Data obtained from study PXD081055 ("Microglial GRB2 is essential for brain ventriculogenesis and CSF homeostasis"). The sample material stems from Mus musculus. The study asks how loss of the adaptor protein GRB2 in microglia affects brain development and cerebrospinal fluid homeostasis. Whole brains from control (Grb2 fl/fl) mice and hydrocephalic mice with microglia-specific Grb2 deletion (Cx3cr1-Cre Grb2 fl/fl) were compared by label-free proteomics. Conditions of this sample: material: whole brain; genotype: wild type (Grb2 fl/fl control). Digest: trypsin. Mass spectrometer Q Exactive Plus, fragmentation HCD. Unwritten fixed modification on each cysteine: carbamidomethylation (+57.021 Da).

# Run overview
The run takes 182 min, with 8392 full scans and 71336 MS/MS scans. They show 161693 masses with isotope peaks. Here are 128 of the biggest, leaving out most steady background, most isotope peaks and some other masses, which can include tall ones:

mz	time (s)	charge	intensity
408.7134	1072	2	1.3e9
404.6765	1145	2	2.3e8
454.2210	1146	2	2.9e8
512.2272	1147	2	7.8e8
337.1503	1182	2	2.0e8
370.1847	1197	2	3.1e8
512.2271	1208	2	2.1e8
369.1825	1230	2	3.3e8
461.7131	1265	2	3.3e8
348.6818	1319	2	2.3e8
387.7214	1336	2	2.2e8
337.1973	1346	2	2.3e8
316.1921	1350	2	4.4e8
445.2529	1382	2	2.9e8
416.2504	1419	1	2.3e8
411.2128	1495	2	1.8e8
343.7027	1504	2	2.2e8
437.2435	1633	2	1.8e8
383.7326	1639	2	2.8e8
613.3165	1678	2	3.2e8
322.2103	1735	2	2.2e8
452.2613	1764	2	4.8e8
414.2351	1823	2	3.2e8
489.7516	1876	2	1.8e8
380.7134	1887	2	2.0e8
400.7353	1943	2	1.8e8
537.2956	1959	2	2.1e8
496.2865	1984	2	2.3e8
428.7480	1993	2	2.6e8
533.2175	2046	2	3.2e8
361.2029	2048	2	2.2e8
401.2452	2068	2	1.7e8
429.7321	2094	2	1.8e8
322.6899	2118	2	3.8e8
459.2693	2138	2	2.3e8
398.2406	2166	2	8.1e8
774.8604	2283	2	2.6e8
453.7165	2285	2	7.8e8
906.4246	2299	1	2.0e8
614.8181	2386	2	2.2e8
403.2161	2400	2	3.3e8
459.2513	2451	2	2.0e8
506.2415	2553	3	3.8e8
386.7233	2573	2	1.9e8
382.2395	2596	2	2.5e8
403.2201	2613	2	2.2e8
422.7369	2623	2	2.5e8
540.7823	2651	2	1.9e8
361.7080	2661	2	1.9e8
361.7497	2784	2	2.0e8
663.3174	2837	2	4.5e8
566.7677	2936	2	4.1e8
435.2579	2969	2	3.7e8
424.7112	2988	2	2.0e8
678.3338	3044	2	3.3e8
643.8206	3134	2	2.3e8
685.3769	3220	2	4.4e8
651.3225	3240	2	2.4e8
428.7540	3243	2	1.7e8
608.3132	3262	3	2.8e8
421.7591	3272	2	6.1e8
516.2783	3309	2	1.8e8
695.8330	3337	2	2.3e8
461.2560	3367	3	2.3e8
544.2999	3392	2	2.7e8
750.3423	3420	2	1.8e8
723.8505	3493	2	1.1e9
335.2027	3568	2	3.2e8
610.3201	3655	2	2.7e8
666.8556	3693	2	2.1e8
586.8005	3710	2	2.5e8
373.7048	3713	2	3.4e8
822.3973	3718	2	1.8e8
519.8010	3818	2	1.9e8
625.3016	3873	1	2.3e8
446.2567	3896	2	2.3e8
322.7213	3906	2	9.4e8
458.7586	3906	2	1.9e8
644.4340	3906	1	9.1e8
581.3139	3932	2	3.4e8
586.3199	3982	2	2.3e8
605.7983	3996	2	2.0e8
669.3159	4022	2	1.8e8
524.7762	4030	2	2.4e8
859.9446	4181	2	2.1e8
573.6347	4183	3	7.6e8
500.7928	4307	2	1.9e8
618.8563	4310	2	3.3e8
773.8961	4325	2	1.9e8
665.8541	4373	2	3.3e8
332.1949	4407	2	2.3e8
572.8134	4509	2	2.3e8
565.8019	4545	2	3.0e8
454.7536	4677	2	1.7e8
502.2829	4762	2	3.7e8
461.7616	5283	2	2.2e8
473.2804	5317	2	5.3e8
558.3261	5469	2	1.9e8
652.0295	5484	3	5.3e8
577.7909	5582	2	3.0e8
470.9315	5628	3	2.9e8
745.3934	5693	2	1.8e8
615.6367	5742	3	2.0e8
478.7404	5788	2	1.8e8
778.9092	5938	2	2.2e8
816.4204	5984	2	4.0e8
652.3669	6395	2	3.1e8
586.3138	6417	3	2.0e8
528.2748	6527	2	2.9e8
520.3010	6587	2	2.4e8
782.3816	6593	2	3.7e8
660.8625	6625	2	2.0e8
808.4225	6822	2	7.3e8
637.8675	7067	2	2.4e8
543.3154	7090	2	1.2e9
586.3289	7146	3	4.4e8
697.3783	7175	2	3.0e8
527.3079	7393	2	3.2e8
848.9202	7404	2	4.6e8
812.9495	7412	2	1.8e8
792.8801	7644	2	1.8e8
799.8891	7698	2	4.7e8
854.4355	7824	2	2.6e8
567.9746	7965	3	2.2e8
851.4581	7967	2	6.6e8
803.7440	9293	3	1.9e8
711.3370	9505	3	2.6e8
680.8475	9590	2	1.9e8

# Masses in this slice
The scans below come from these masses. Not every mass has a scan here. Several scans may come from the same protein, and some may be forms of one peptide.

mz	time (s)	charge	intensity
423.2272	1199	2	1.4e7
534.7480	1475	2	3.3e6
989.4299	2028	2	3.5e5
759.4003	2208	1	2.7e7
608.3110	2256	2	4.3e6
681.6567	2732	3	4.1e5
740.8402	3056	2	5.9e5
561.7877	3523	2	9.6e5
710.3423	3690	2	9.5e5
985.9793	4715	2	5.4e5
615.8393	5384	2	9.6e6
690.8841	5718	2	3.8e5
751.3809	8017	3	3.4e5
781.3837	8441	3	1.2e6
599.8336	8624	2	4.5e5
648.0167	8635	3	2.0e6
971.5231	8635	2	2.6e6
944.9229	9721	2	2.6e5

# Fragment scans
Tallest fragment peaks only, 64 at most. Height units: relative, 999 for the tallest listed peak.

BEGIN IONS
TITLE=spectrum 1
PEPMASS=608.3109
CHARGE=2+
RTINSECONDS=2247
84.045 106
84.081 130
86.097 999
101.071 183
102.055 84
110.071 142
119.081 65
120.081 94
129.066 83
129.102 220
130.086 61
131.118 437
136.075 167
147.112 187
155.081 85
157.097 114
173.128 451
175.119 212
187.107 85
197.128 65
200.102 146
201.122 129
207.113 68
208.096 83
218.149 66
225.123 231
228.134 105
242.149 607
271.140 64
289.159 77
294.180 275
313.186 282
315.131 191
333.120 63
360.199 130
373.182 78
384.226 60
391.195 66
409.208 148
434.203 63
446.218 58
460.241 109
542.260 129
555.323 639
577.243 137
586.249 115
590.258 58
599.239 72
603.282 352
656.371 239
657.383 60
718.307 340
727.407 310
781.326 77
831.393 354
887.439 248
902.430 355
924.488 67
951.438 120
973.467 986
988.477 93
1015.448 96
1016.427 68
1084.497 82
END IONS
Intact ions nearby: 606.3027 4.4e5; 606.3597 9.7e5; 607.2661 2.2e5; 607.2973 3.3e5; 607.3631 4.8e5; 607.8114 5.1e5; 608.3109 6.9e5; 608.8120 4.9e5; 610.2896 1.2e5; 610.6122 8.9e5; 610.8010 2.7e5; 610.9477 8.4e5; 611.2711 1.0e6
Fragment ions:
129.102  a(2)
157.097  b(2)
175.119  y(1)
228.134  b(3)
555.323  y(5)
656.371  y(6)
727.407  y(7)
887.439  y(8)
988.477  y(9)
Potential peptides:
  VGATCATPPSVR | confident
From: Chondroadherin-like protein (Chadl, E9Q7T7)
Probable second peptide in the scan: LQAALDNEAGGR, charge 2, m/z 607.81; its peaks: b(2) 242.149, y(3) 289.159, b(3) 313.186, y(4) 360.199, b(4) 384.226, y(6) 603.282, y(7) 718.307, y(8) 831.393, y(9) 902.430, y(10) 973.467

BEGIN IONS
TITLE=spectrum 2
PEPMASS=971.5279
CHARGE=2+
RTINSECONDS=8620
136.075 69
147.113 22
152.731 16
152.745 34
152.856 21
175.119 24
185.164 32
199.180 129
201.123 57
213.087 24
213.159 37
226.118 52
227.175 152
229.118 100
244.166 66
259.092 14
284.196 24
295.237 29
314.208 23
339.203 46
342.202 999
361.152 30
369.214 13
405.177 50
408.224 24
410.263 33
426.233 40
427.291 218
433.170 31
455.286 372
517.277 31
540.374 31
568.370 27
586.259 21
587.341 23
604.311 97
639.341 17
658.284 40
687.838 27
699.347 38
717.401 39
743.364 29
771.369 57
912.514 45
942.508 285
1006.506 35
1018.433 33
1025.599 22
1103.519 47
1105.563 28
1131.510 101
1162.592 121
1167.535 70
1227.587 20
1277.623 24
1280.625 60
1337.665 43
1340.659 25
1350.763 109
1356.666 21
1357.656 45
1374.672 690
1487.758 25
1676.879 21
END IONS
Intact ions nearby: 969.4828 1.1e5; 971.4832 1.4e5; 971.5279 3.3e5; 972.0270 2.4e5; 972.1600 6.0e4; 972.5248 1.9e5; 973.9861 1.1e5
Fragment ions:
136.075  immonium Y
147.113  y(1)
199.180  a(2)
201.123  int. IS
213.087  int. PD
226.118  int. PQ
227.175  b(2)
229.118  int. ID
244.166  y(2)
314.208  a(3)
339.203  int. PQI
342.202  b(3)
361.152  int. ISC
426.233  int. PQIS
427.291  a(4)
433.170  int. PDGY
455.286  b(4)
517.277  y(4)
540.374  a(5)
568.370  b(5)
604.311  y(5)
658.284  int. PDGYPQ
687.838  y(12)++
699.347  int. PQISCL
717.401  y(6)
942.508  y(8)
1105.563  y(9)
1162.592  y(10)
1277.623  y(11)
1356.666  y(12)-H2O
1357.656  y(12)-NH3
1374.672  y(12)
1487.758  y(13)
Potential peptides:
  IIDLIPDGYPQISCLPK | probable
From: Sodium/potassium-transporting ATPase subunit beta-3 (Atp1b3, P97370)

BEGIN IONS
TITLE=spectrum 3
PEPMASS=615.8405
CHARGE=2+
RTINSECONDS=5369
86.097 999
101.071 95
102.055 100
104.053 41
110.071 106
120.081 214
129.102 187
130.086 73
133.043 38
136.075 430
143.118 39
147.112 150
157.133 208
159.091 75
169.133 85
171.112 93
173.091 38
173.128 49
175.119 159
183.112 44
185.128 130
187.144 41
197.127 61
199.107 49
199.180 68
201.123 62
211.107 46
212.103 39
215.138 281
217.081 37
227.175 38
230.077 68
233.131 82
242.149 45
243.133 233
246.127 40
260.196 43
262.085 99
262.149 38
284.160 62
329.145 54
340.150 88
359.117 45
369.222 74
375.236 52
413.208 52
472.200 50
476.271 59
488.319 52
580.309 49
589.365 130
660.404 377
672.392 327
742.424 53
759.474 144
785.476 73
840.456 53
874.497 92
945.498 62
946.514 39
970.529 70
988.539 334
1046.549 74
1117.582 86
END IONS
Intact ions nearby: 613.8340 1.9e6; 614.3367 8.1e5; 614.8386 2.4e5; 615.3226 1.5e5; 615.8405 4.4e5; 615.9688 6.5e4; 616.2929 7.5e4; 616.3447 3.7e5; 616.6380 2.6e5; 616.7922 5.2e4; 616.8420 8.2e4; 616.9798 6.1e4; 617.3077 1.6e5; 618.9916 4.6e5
Fragment ions:
86.097  immonium L/I
102.055  immonium E
143.118  int. VA-CO
171.112  int. VA
173.091  int. AT
173.128  int. LS-CO
175.119  y(1)
183.112  int. LS-H2O
199.180  int. IL-CO
201.123  int. LS
215.138  a(2)
227.175  int. IL
230.077  int. ND
243.133  b(2)
262.149  y(2)
329.145  int. NDV
340.150  b(3)-NH3
359.117  int. END
375.236  y(3)
472.200  b(4)
488.319  y(4)
589.365  y(5)
660.404  y(6)
759.474  y(7)
874.497  y(8)
970.529  y(9)-H2O
988.539  y(9)
1117.582  y(10)
Potential peptides:
  IENDVATILSR | confident
From: Actin-binding protein WASF1 (Wasf1, Q8R5H6)

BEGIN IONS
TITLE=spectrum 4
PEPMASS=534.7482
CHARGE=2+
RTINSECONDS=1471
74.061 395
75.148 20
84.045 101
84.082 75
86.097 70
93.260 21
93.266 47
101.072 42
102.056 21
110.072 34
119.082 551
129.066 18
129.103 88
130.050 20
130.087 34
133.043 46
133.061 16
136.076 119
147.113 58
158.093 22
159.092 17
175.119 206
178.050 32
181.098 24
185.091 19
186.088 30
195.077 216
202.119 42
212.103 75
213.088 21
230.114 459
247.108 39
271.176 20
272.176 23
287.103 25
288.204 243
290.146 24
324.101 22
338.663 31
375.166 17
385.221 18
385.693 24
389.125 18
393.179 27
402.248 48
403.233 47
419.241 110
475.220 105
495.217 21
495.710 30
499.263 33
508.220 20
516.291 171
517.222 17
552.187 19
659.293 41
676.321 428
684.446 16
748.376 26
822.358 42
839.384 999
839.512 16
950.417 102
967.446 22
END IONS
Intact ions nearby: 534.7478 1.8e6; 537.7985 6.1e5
Fragment ions:
74.061  a(1)
84.082  immonium K-NH3
129.103  y(1)-H2O
130.087  y(1)-NH3
147.113  y(1)
159.092  immonium W
202.119  a(3)
212.103  b(3)-H2O
230.114  b(3)
822.358  y(7)-NH3
839.384  y(7)
950.417  y(9)-NH3
967.446  y(9)
Potential peptides:
  TAGNGWFGMK | unlikely
From: Deoxynucleotidyltransferase terminal-interacting protein 2 (Dnttip2, Q8R2M2), if the peptide is right

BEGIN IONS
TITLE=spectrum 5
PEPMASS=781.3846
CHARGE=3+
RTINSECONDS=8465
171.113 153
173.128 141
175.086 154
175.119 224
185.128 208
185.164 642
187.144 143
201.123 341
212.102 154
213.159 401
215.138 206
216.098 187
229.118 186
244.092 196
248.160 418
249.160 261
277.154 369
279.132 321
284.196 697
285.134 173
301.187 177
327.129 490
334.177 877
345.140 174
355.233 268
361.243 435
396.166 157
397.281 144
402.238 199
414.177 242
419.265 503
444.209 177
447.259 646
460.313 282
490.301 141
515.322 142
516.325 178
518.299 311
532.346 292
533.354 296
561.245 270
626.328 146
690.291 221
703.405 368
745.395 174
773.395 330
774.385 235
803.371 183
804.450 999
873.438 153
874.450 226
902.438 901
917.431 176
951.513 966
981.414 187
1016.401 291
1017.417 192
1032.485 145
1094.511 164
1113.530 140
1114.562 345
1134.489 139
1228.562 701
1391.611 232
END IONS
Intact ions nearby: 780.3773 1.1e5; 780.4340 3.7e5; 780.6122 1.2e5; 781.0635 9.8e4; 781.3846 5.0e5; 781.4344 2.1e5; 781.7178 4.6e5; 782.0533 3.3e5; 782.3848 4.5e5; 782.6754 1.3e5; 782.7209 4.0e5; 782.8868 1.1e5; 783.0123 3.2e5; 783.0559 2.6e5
Fragment ions:
185.164  a(2)
213.159  b(2)
248.160  y(2)
327.129  int. PND
345.140  int. TNE
361.243  y(3)
396.166  int. EFH-H2O
414.177  int. EFH
444.209  int. TNEV
460.313  y(4)
561.245  int. EFHF
626.328  b(5)
703.405  y(6)
773.395  b(6)
804.450  y(7)
902.438  b(7)
951.513  y(8)
1113.530  b(9)
1114.562  y(9)
1228.562  b(10)
1391.611  b(11)
Potential peptides:
  VLEFHFEPNDYFTNEVLTK | confident
From: Nucleosome assembly protein 1-like 1 (Nap1l1, P28656)

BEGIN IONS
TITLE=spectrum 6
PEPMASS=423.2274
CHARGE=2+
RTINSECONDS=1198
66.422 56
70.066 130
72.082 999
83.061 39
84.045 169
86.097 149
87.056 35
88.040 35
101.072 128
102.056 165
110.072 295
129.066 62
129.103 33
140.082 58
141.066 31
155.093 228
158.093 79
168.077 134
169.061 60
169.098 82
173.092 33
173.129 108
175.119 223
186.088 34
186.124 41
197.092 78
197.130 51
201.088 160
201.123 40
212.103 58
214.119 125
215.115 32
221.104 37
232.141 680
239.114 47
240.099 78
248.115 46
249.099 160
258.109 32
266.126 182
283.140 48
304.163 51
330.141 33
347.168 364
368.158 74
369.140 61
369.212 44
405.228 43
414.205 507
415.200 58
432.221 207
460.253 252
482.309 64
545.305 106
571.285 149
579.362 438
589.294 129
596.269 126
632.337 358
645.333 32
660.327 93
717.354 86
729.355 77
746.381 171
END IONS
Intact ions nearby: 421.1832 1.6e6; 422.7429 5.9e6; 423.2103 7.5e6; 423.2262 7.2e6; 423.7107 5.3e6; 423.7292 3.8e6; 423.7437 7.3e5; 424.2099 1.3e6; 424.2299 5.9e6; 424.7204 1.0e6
Fragment ions:
72.082  immonium V
84.045  immonium E-H2O
86.097  immonium L/I
87.056  immonium N
101.072  immonium Q
102.056  immonium E
158.093  y(1)-NH3
175.119  y(1)
186.124  a(2)
197.092  b(2)-NH3
214.119  b(2)
283.140  b(3)-H2O
304.163  y(2)
432.221  y(3)
545.305  y(4)
632.337  y(5)
729.355  y(6)-NH3
746.381  y(6)
Potential peptides:
  VNSLQER | confident
From: Actin-binding protein WASF1 (Wasf1, Q8R5H6)
Probable second peptide in the scan: QGAEIDGR, charge 2, m/z 423.21; its peaks: b(2) 186.088, y(2) 232.141, y(3) 347.168, y(4) 460.253, y(5) 589.294, y(7) 717.354

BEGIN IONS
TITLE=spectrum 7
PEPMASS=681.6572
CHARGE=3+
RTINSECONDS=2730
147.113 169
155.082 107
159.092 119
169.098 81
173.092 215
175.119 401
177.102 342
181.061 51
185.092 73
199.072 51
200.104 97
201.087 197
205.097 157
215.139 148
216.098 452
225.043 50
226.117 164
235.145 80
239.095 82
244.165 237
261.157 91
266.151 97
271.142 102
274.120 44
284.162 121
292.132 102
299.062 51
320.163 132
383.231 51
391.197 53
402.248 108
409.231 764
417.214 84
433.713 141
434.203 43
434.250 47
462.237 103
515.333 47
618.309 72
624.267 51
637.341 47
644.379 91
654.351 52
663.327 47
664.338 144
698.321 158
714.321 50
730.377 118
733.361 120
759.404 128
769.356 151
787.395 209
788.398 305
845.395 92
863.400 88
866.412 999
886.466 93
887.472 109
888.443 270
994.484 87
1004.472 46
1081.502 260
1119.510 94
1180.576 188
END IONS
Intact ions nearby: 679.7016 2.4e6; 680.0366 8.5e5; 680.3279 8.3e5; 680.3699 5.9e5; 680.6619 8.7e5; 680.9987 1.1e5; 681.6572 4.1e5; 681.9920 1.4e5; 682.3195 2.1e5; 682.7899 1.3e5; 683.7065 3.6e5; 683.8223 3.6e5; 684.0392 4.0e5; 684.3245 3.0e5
Fragment ions:
169.098  int. PA
175.119  y(1)
177.102  a(2)
185.092  int. PS
205.097  b(2)
216.098  int. SQ
226.117  int. QP
266.151  int. PSV-H2O
274.120  b(3)-H2O
284.162  int. PSV
292.132  b(3)
383.231  int. PSVV
409.231  y(3)
433.713  y(8)++
698.321  y(6)
769.356  y(7)
845.395  b(9)-H2O
863.400  b(9)
866.412  y(8)
994.484  y(9)
1081.502  y(10)
1180.576  y(11)
Potential peptides:
  GFSSSNPSVVSQPASSDPHR | confident
From: Disabled homolog 2 (Dab2, P98078)

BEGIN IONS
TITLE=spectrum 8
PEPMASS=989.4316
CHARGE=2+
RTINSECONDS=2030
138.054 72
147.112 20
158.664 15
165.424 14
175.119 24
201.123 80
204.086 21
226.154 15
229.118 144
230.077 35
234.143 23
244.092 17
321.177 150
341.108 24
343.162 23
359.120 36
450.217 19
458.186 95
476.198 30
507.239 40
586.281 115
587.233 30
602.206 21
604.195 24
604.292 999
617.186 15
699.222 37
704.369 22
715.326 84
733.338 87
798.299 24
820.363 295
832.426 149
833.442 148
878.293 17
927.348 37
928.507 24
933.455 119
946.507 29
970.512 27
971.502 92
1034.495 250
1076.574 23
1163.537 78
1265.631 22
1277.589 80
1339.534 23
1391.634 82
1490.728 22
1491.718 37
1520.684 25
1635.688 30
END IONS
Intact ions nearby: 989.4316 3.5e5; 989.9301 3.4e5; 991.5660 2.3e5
Fragment ions:
147.112  y(1)
201.123  a(2)
229.118  b(2)
230.077  int. ND
234.143  y(2)
244.092  int. EN
321.177  y(3)
341.108  int. END-H2O
343.162  b(3)
359.120  int. END
450.217  y(4)
458.186  b(4)
507.239  y(5)
586.281  y(6)-H2O
587.233  b(5)
604.292  y(6)
715.326  y(7)-H2O
733.338  y(7)
798.299  b(7)-NH3
820.363  y(8)
927.348  b(8)-NH3
933.455  y(9)
1034.495  y(10)
1163.537  y(11)
1277.589  y(12)
1391.634  y(13)
1520.684  y(14)
1635.688  y(15)
Potential peptides:
  VENDENNETLSEPGESSK | confident
From: Swi5-dependent recombination DNA repair protein 1 homolog (Sfr1, Q8BP27)

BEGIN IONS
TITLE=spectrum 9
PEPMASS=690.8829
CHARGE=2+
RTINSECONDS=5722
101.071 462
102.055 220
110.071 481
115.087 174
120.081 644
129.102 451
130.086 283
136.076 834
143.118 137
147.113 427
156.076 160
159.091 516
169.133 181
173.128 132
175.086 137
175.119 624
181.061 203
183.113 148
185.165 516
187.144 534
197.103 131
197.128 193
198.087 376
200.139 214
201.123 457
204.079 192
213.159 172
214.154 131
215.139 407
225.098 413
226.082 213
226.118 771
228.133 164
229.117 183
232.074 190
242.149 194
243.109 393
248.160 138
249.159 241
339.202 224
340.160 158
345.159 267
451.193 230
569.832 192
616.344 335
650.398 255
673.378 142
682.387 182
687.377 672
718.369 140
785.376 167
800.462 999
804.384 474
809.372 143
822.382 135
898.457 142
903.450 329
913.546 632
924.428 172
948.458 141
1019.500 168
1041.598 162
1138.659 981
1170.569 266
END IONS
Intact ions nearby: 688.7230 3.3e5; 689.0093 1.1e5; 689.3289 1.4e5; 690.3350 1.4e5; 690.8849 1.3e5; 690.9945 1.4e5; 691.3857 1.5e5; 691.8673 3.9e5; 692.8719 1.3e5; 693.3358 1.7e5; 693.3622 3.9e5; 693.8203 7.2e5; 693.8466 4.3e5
Fragment ions:
101.071  a(1)
102.055  immonium E
175.119  y(1)
225.098  b(2)-H2O
226.082  b(2)-NH3
243.109  b(2)
339.202  int. PQI
340.160  b(3)
451.193  b(4)-NH3
569.832  y(10)++
616.344  y(5)
687.377  y(6)
800.462  y(7)
913.546  y(8)
1041.598  y(9)
1138.659  y(10)
Potential peptides:
  QNPQILAALQER | confident
From: Nucleosome assembly protein 1-like 1 (Nap1l1, P28656)

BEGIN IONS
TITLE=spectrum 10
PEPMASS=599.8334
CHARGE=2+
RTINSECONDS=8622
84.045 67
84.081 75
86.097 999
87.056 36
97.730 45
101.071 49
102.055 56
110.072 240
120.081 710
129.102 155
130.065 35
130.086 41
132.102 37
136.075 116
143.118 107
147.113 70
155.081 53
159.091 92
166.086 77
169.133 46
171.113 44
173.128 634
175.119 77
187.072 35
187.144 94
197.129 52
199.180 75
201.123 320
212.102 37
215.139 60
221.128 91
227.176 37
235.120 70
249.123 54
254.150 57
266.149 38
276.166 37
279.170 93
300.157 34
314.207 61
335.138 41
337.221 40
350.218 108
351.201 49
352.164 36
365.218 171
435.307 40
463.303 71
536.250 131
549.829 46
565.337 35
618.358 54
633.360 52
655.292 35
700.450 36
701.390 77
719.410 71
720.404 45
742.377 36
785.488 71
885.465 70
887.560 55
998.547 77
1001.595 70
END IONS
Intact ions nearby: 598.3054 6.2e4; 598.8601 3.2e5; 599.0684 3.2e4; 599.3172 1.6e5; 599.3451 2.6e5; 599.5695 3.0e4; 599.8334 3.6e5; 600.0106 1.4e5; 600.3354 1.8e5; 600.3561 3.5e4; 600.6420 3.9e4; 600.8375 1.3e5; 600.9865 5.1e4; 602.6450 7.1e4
Fragment ions:
86.097  immonium L/I
110.072  immonium H
120.081  immonium F
159.091  immonium W
166.086  y(1)
173.128  a(2)
199.180  int. LI-CO
201.123  b(2)
227.176  int. LI
235.120  int. HP
314.207  b(3)
350.218  int. IVH
352.164  y(2)
463.303  int. IIVH
536.250  y(4)
655.292  y(5)-H2O
885.465  y(7)
998.547  y(8)
Potential peptides:
  SLIIVHPSWF | probable
From: Caytaxin (Atcay, Q8BHE3) (or a close relative)

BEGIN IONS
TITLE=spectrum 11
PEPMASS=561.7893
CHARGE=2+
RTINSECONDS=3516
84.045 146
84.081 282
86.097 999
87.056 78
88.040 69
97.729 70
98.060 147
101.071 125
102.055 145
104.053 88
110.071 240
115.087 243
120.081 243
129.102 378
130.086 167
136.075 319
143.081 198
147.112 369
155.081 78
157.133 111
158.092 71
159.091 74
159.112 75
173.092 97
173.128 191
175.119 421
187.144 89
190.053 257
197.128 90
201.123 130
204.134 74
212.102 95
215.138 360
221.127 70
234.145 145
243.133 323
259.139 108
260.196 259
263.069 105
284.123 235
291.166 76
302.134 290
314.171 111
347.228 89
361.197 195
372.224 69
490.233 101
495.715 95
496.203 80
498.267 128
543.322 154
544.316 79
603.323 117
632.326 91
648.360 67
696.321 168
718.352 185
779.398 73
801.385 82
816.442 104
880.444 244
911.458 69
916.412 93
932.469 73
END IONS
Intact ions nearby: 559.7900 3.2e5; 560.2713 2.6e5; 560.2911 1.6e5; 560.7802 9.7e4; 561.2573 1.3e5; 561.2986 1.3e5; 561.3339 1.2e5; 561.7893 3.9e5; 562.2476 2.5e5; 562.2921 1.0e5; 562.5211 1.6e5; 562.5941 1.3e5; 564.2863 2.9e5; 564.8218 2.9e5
Fragment ions:
84.045  immonium E-H2O
84.081  immonium K-NH3
86.097  immonium L/I
88.040  immonium D
102.055  immonium E
104.053  immonium M
129.102  y(1)-H2O
130.086  y(1)-NH3
147.112  y(1)
215.138  a(2)
234.145  y(2)
243.133  b(2)
314.171  b(3)
496.203  y(4)
632.326  y(6)-CH4SO
696.321  y(6)
816.442  y(8)-CH4SO
880.444  y(8)
Potential peptides:
  LEAISIM(+15.99)DSK | confident
From: Valine--tRNA ligase (Vars1, Q9Z1Q9)

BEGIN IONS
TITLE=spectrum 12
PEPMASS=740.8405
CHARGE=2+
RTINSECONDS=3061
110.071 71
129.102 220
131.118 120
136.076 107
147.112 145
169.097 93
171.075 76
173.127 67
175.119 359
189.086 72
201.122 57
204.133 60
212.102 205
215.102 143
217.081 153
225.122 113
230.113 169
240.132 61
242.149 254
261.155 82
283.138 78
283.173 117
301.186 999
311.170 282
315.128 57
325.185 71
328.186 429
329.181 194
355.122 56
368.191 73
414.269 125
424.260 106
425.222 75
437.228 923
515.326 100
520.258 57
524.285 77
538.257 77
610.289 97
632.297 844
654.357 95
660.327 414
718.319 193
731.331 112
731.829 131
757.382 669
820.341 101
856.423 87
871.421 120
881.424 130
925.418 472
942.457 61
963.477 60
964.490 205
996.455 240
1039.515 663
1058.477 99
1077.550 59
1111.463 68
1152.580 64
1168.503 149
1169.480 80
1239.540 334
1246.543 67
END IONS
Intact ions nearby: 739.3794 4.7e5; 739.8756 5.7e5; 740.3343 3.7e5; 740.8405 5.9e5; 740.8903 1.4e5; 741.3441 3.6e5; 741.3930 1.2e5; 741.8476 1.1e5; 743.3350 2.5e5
Fragment ions:
136.076  immonium Y
175.119  y(1)
225.122  b(2)-NH3
242.149  b(2)
315.128  int. AGDA
538.257  b(6)-H2O
610.289  y(6)
925.418  y(9)
996.455  y(10)
1168.503  y(12)
1239.540  y(13)
Potential peptides:
  LQAGDAPSMGAGYSR | probable
From: Neuron navigator 3 (Nav3, Q80TN7)
Probable second peptide in the scan: GATVLPANPPGSAGSGK, charge 2, m/z 740.89; its peaks: y(1) 147.112, y(2) 204.133, b(3) 230.113, b(4) 329.181, y(8) 660.327, y(9) 757.382, y(10) 871.421, y(11) 942.457, y(12) 1039.515

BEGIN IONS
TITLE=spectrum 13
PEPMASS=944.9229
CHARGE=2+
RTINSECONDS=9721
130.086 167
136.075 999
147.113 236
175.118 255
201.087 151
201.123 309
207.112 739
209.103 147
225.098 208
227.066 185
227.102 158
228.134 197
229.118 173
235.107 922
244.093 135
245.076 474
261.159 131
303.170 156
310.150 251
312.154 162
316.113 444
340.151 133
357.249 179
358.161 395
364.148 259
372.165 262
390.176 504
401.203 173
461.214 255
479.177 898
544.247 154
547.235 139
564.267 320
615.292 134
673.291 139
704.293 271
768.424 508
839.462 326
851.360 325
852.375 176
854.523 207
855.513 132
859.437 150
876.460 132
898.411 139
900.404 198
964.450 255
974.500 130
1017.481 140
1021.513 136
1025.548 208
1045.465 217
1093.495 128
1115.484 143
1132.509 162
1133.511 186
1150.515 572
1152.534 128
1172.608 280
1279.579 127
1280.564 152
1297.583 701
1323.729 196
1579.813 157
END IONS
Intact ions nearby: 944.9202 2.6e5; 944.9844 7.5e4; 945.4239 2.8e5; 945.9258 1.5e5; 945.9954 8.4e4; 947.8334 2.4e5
Fragment ions:
136.075  immonium Y
201.087  int. AE
201.123  int. DI-CO
207.112  a(2)
209.103  int. AH
225.098  int. HS
227.066  int. ED-H2O
229.118  int. DI
235.107  b(2)
244.093  int. NE
245.076  int. ED
261.159  int. IF
316.113  int. AED
340.151  int. EDI-H2O
358.161  int. EDI
364.148  b(3)
372.165  y(3)-H2O
390.176  y(3)
461.214  y(4)
479.177  b(4)
704.293  y(6)
851.360  y(7)
964.450  y(8)
1093.495  y(9)
1132.509  y(10)-H2O
1133.511  y(10)-H2O isotope
1150.515  y(10)
1279.579  y(11)-H2O
1280.564  y(11)-NH3
1297.583  y(11)
Potential peptides:
  YAEDIFGELFNEAHSF | confident
From: Actin-binding protein WASF1 (Wasf1, Q8R5H6)

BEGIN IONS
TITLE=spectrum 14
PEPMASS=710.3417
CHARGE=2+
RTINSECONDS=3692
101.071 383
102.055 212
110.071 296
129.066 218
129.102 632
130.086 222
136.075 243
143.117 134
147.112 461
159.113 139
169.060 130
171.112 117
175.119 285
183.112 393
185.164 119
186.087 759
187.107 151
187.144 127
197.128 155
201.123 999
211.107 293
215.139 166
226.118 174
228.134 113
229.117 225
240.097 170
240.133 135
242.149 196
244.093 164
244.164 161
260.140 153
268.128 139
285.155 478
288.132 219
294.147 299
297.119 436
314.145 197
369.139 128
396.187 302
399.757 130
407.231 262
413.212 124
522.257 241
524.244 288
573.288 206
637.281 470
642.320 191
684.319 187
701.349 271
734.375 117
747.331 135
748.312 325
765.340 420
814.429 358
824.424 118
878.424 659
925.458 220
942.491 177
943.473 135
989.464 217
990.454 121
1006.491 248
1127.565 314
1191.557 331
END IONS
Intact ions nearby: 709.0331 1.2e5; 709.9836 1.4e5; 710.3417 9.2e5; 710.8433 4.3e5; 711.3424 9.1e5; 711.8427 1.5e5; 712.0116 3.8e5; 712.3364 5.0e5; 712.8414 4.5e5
Fragment ions:
101.071  immonium Q
102.055  a(1)
129.102  y(1)-H2O
130.086  y(1)-NH3
147.112  y(1)
186.087  int. GQ
201.123  a(2)
211.107  b(2)-H2O
229.117  b(2)
242.149  int. QL
244.093  int. QD
268.128  b(3)-H2O
285.155  int. VGQ
294.147  y(2)
314.145  int. GQQ
396.187  b(4)-H2O
407.231  y(3)
413.212  int. VGQQ
522.257  y(4)
524.244  b(5)-H2O
573.288  y(5)-CH4SO
637.281  y(5)
747.331  y(6)-H2O
748.312  y(6)-NH3
765.340  y(6)
814.429  y(7)-CH4SO
878.424  y(7)
942.491  y(8)-CH4SO
989.464  y(8)-NH3
1006.491  y(8)
1127.565  y(10)-CH4SO
1191.557  y(10)
Potential peptides:
  EVGQQLQDDLM(+15.99)K | confident
From: SLIT-ROBO Rho GTPase-activating protein 2 (Srgap2, Q91Z67)

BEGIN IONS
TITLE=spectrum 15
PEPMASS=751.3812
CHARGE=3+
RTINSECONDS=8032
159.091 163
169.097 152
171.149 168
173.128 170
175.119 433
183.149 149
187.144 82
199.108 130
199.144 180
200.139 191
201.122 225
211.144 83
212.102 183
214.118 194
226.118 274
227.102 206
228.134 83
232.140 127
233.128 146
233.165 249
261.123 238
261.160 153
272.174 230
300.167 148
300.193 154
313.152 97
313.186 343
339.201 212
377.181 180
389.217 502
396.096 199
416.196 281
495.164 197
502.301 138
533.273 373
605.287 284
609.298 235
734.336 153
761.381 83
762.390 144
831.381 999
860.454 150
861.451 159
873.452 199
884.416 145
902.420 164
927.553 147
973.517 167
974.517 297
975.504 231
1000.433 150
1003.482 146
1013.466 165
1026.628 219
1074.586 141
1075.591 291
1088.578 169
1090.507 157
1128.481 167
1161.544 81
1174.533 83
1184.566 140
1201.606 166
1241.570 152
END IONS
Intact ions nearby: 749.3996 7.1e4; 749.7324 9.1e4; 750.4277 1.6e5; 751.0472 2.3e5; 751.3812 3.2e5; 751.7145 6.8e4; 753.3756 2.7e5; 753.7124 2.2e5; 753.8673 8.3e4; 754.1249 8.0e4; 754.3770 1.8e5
Fragment ions:
175.119  y(1)
233.165  a(2)
261.160  b(2)
339.201  int. QIP
389.217  b(3)
416.196  y(7)++
502.301  b(4)
605.287  y(5)
734.336  y(6)
831.381  y(7)
884.416  y(8)-H2O
902.420  y(8)
1003.482  y(9)
1090.507  y(10)
1161.544  y(11)
Potential peptides:
  LFQIPQISYASTAPELSDDR with an M+1 precursor | confident
From: Metabotropic glutamate receptor 7 (Grm7, Q68ED2)

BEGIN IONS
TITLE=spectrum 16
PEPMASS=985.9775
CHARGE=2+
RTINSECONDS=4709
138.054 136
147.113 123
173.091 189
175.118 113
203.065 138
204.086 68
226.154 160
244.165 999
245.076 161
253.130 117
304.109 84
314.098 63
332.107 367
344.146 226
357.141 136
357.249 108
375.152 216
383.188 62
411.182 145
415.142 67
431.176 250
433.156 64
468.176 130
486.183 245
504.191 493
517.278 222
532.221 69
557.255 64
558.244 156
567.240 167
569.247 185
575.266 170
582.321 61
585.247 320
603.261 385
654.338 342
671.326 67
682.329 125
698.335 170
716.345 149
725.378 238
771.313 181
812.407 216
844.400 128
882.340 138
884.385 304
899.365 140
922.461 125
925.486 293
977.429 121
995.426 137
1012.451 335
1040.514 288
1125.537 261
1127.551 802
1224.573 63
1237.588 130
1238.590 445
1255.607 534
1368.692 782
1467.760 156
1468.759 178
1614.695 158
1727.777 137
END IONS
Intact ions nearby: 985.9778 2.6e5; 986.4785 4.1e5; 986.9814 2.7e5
Fragment ions:
147.113  y(1)
173.091  b(2)
203.065  int. SD
226.154  y(2)-H2O
244.165  y(2)
245.076  int. DE
314.098  int. SDE-H2O
332.107  int. SDE
344.146  int. DEV
357.141  b(4)-H2O
357.249  y(3)
375.152  b(4)
411.182  int. HCI
431.176  int. SDEV
433.156  int. TSDE
486.183  b(5)-H2O
504.191  b(5)
517.278  y(4)
575.266  a(6)
585.247  b(6)-H2O
603.261  b(6)
654.338  y(5)
698.335  b(7)-H2O
716.345  b(7)
725.378  y(6)
812.407  y(7)
844.400  b(8)
925.486  y(8)
1040.514  y(9)
1127.551  y(10)
1237.588  y(11)-H2O
1238.590  y(11)-NH3
1255.607  y(11)
1368.692  y(12)
1467.760  y(13)
1468.759  y(13) isotope
1614.695  b(15)
1727.777  b(16)
Potential peptides:
  ATSDEVLQSDLSAHCIPK | confident
From: Protein phosphatase 1E (Ppm1e, Q80TL0)

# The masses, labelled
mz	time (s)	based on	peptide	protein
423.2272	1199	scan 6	VNSLQER	Wasf1
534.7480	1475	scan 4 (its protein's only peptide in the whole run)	TAGNGWFGMK (only a guess)	Dnttip2, if the peptide is right (rests on one peptide)
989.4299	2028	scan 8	VENDENNETLSEPGESSK	Sfr1
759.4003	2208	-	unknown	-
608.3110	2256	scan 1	VGATCATPPSVR	Chadl
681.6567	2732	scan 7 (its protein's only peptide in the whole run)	GFSSSNPSVVSQPASSDPHR	Dab2 (rests on one peptide)
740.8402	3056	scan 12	LQAGDAPSMGAGYSR	Nav3
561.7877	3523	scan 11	LEAISIM(+15.99)DSK	Vars1
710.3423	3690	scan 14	EVGQQLQDDLM(+15.99)K	Srgap2
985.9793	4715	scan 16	ATSDEVLQSDLSAHCIPK	Ppm1e
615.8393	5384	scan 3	IENDVATILSR	Wasf1
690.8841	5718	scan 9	QNPQILAALQER	Nap1l1
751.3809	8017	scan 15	LFQIPQISYASTAPELSDDR with an M+1 precursor	Grm7
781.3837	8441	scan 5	VLEFHFEPNDYFTNEVLTK	Nap1l1
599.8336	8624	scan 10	SLIIVHPSWF	Atcay (or a close relative)
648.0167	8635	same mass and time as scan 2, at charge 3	IIDLIPDGYPQISCLPK	Atp1b3
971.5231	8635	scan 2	IIDLIPDGYPQISCLPK	Atp1b3
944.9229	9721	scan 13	YAEDIFGELFNEAHSF	Wasf1

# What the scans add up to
- Scans 3, 6 and 13: 3 peptides of Actin-binding protein WASF1 (Wasf1, Q8R5H6). These scans cover residues 47-62, 66-72 and 527-537 of its 559 residues.
- Scans 5 and 9: 2 peptides of Nucleosome assembly protein 1-like 1 (Nap1l1, P28656). These scans cover residues 44-55 and 213-231 of its 391 residues.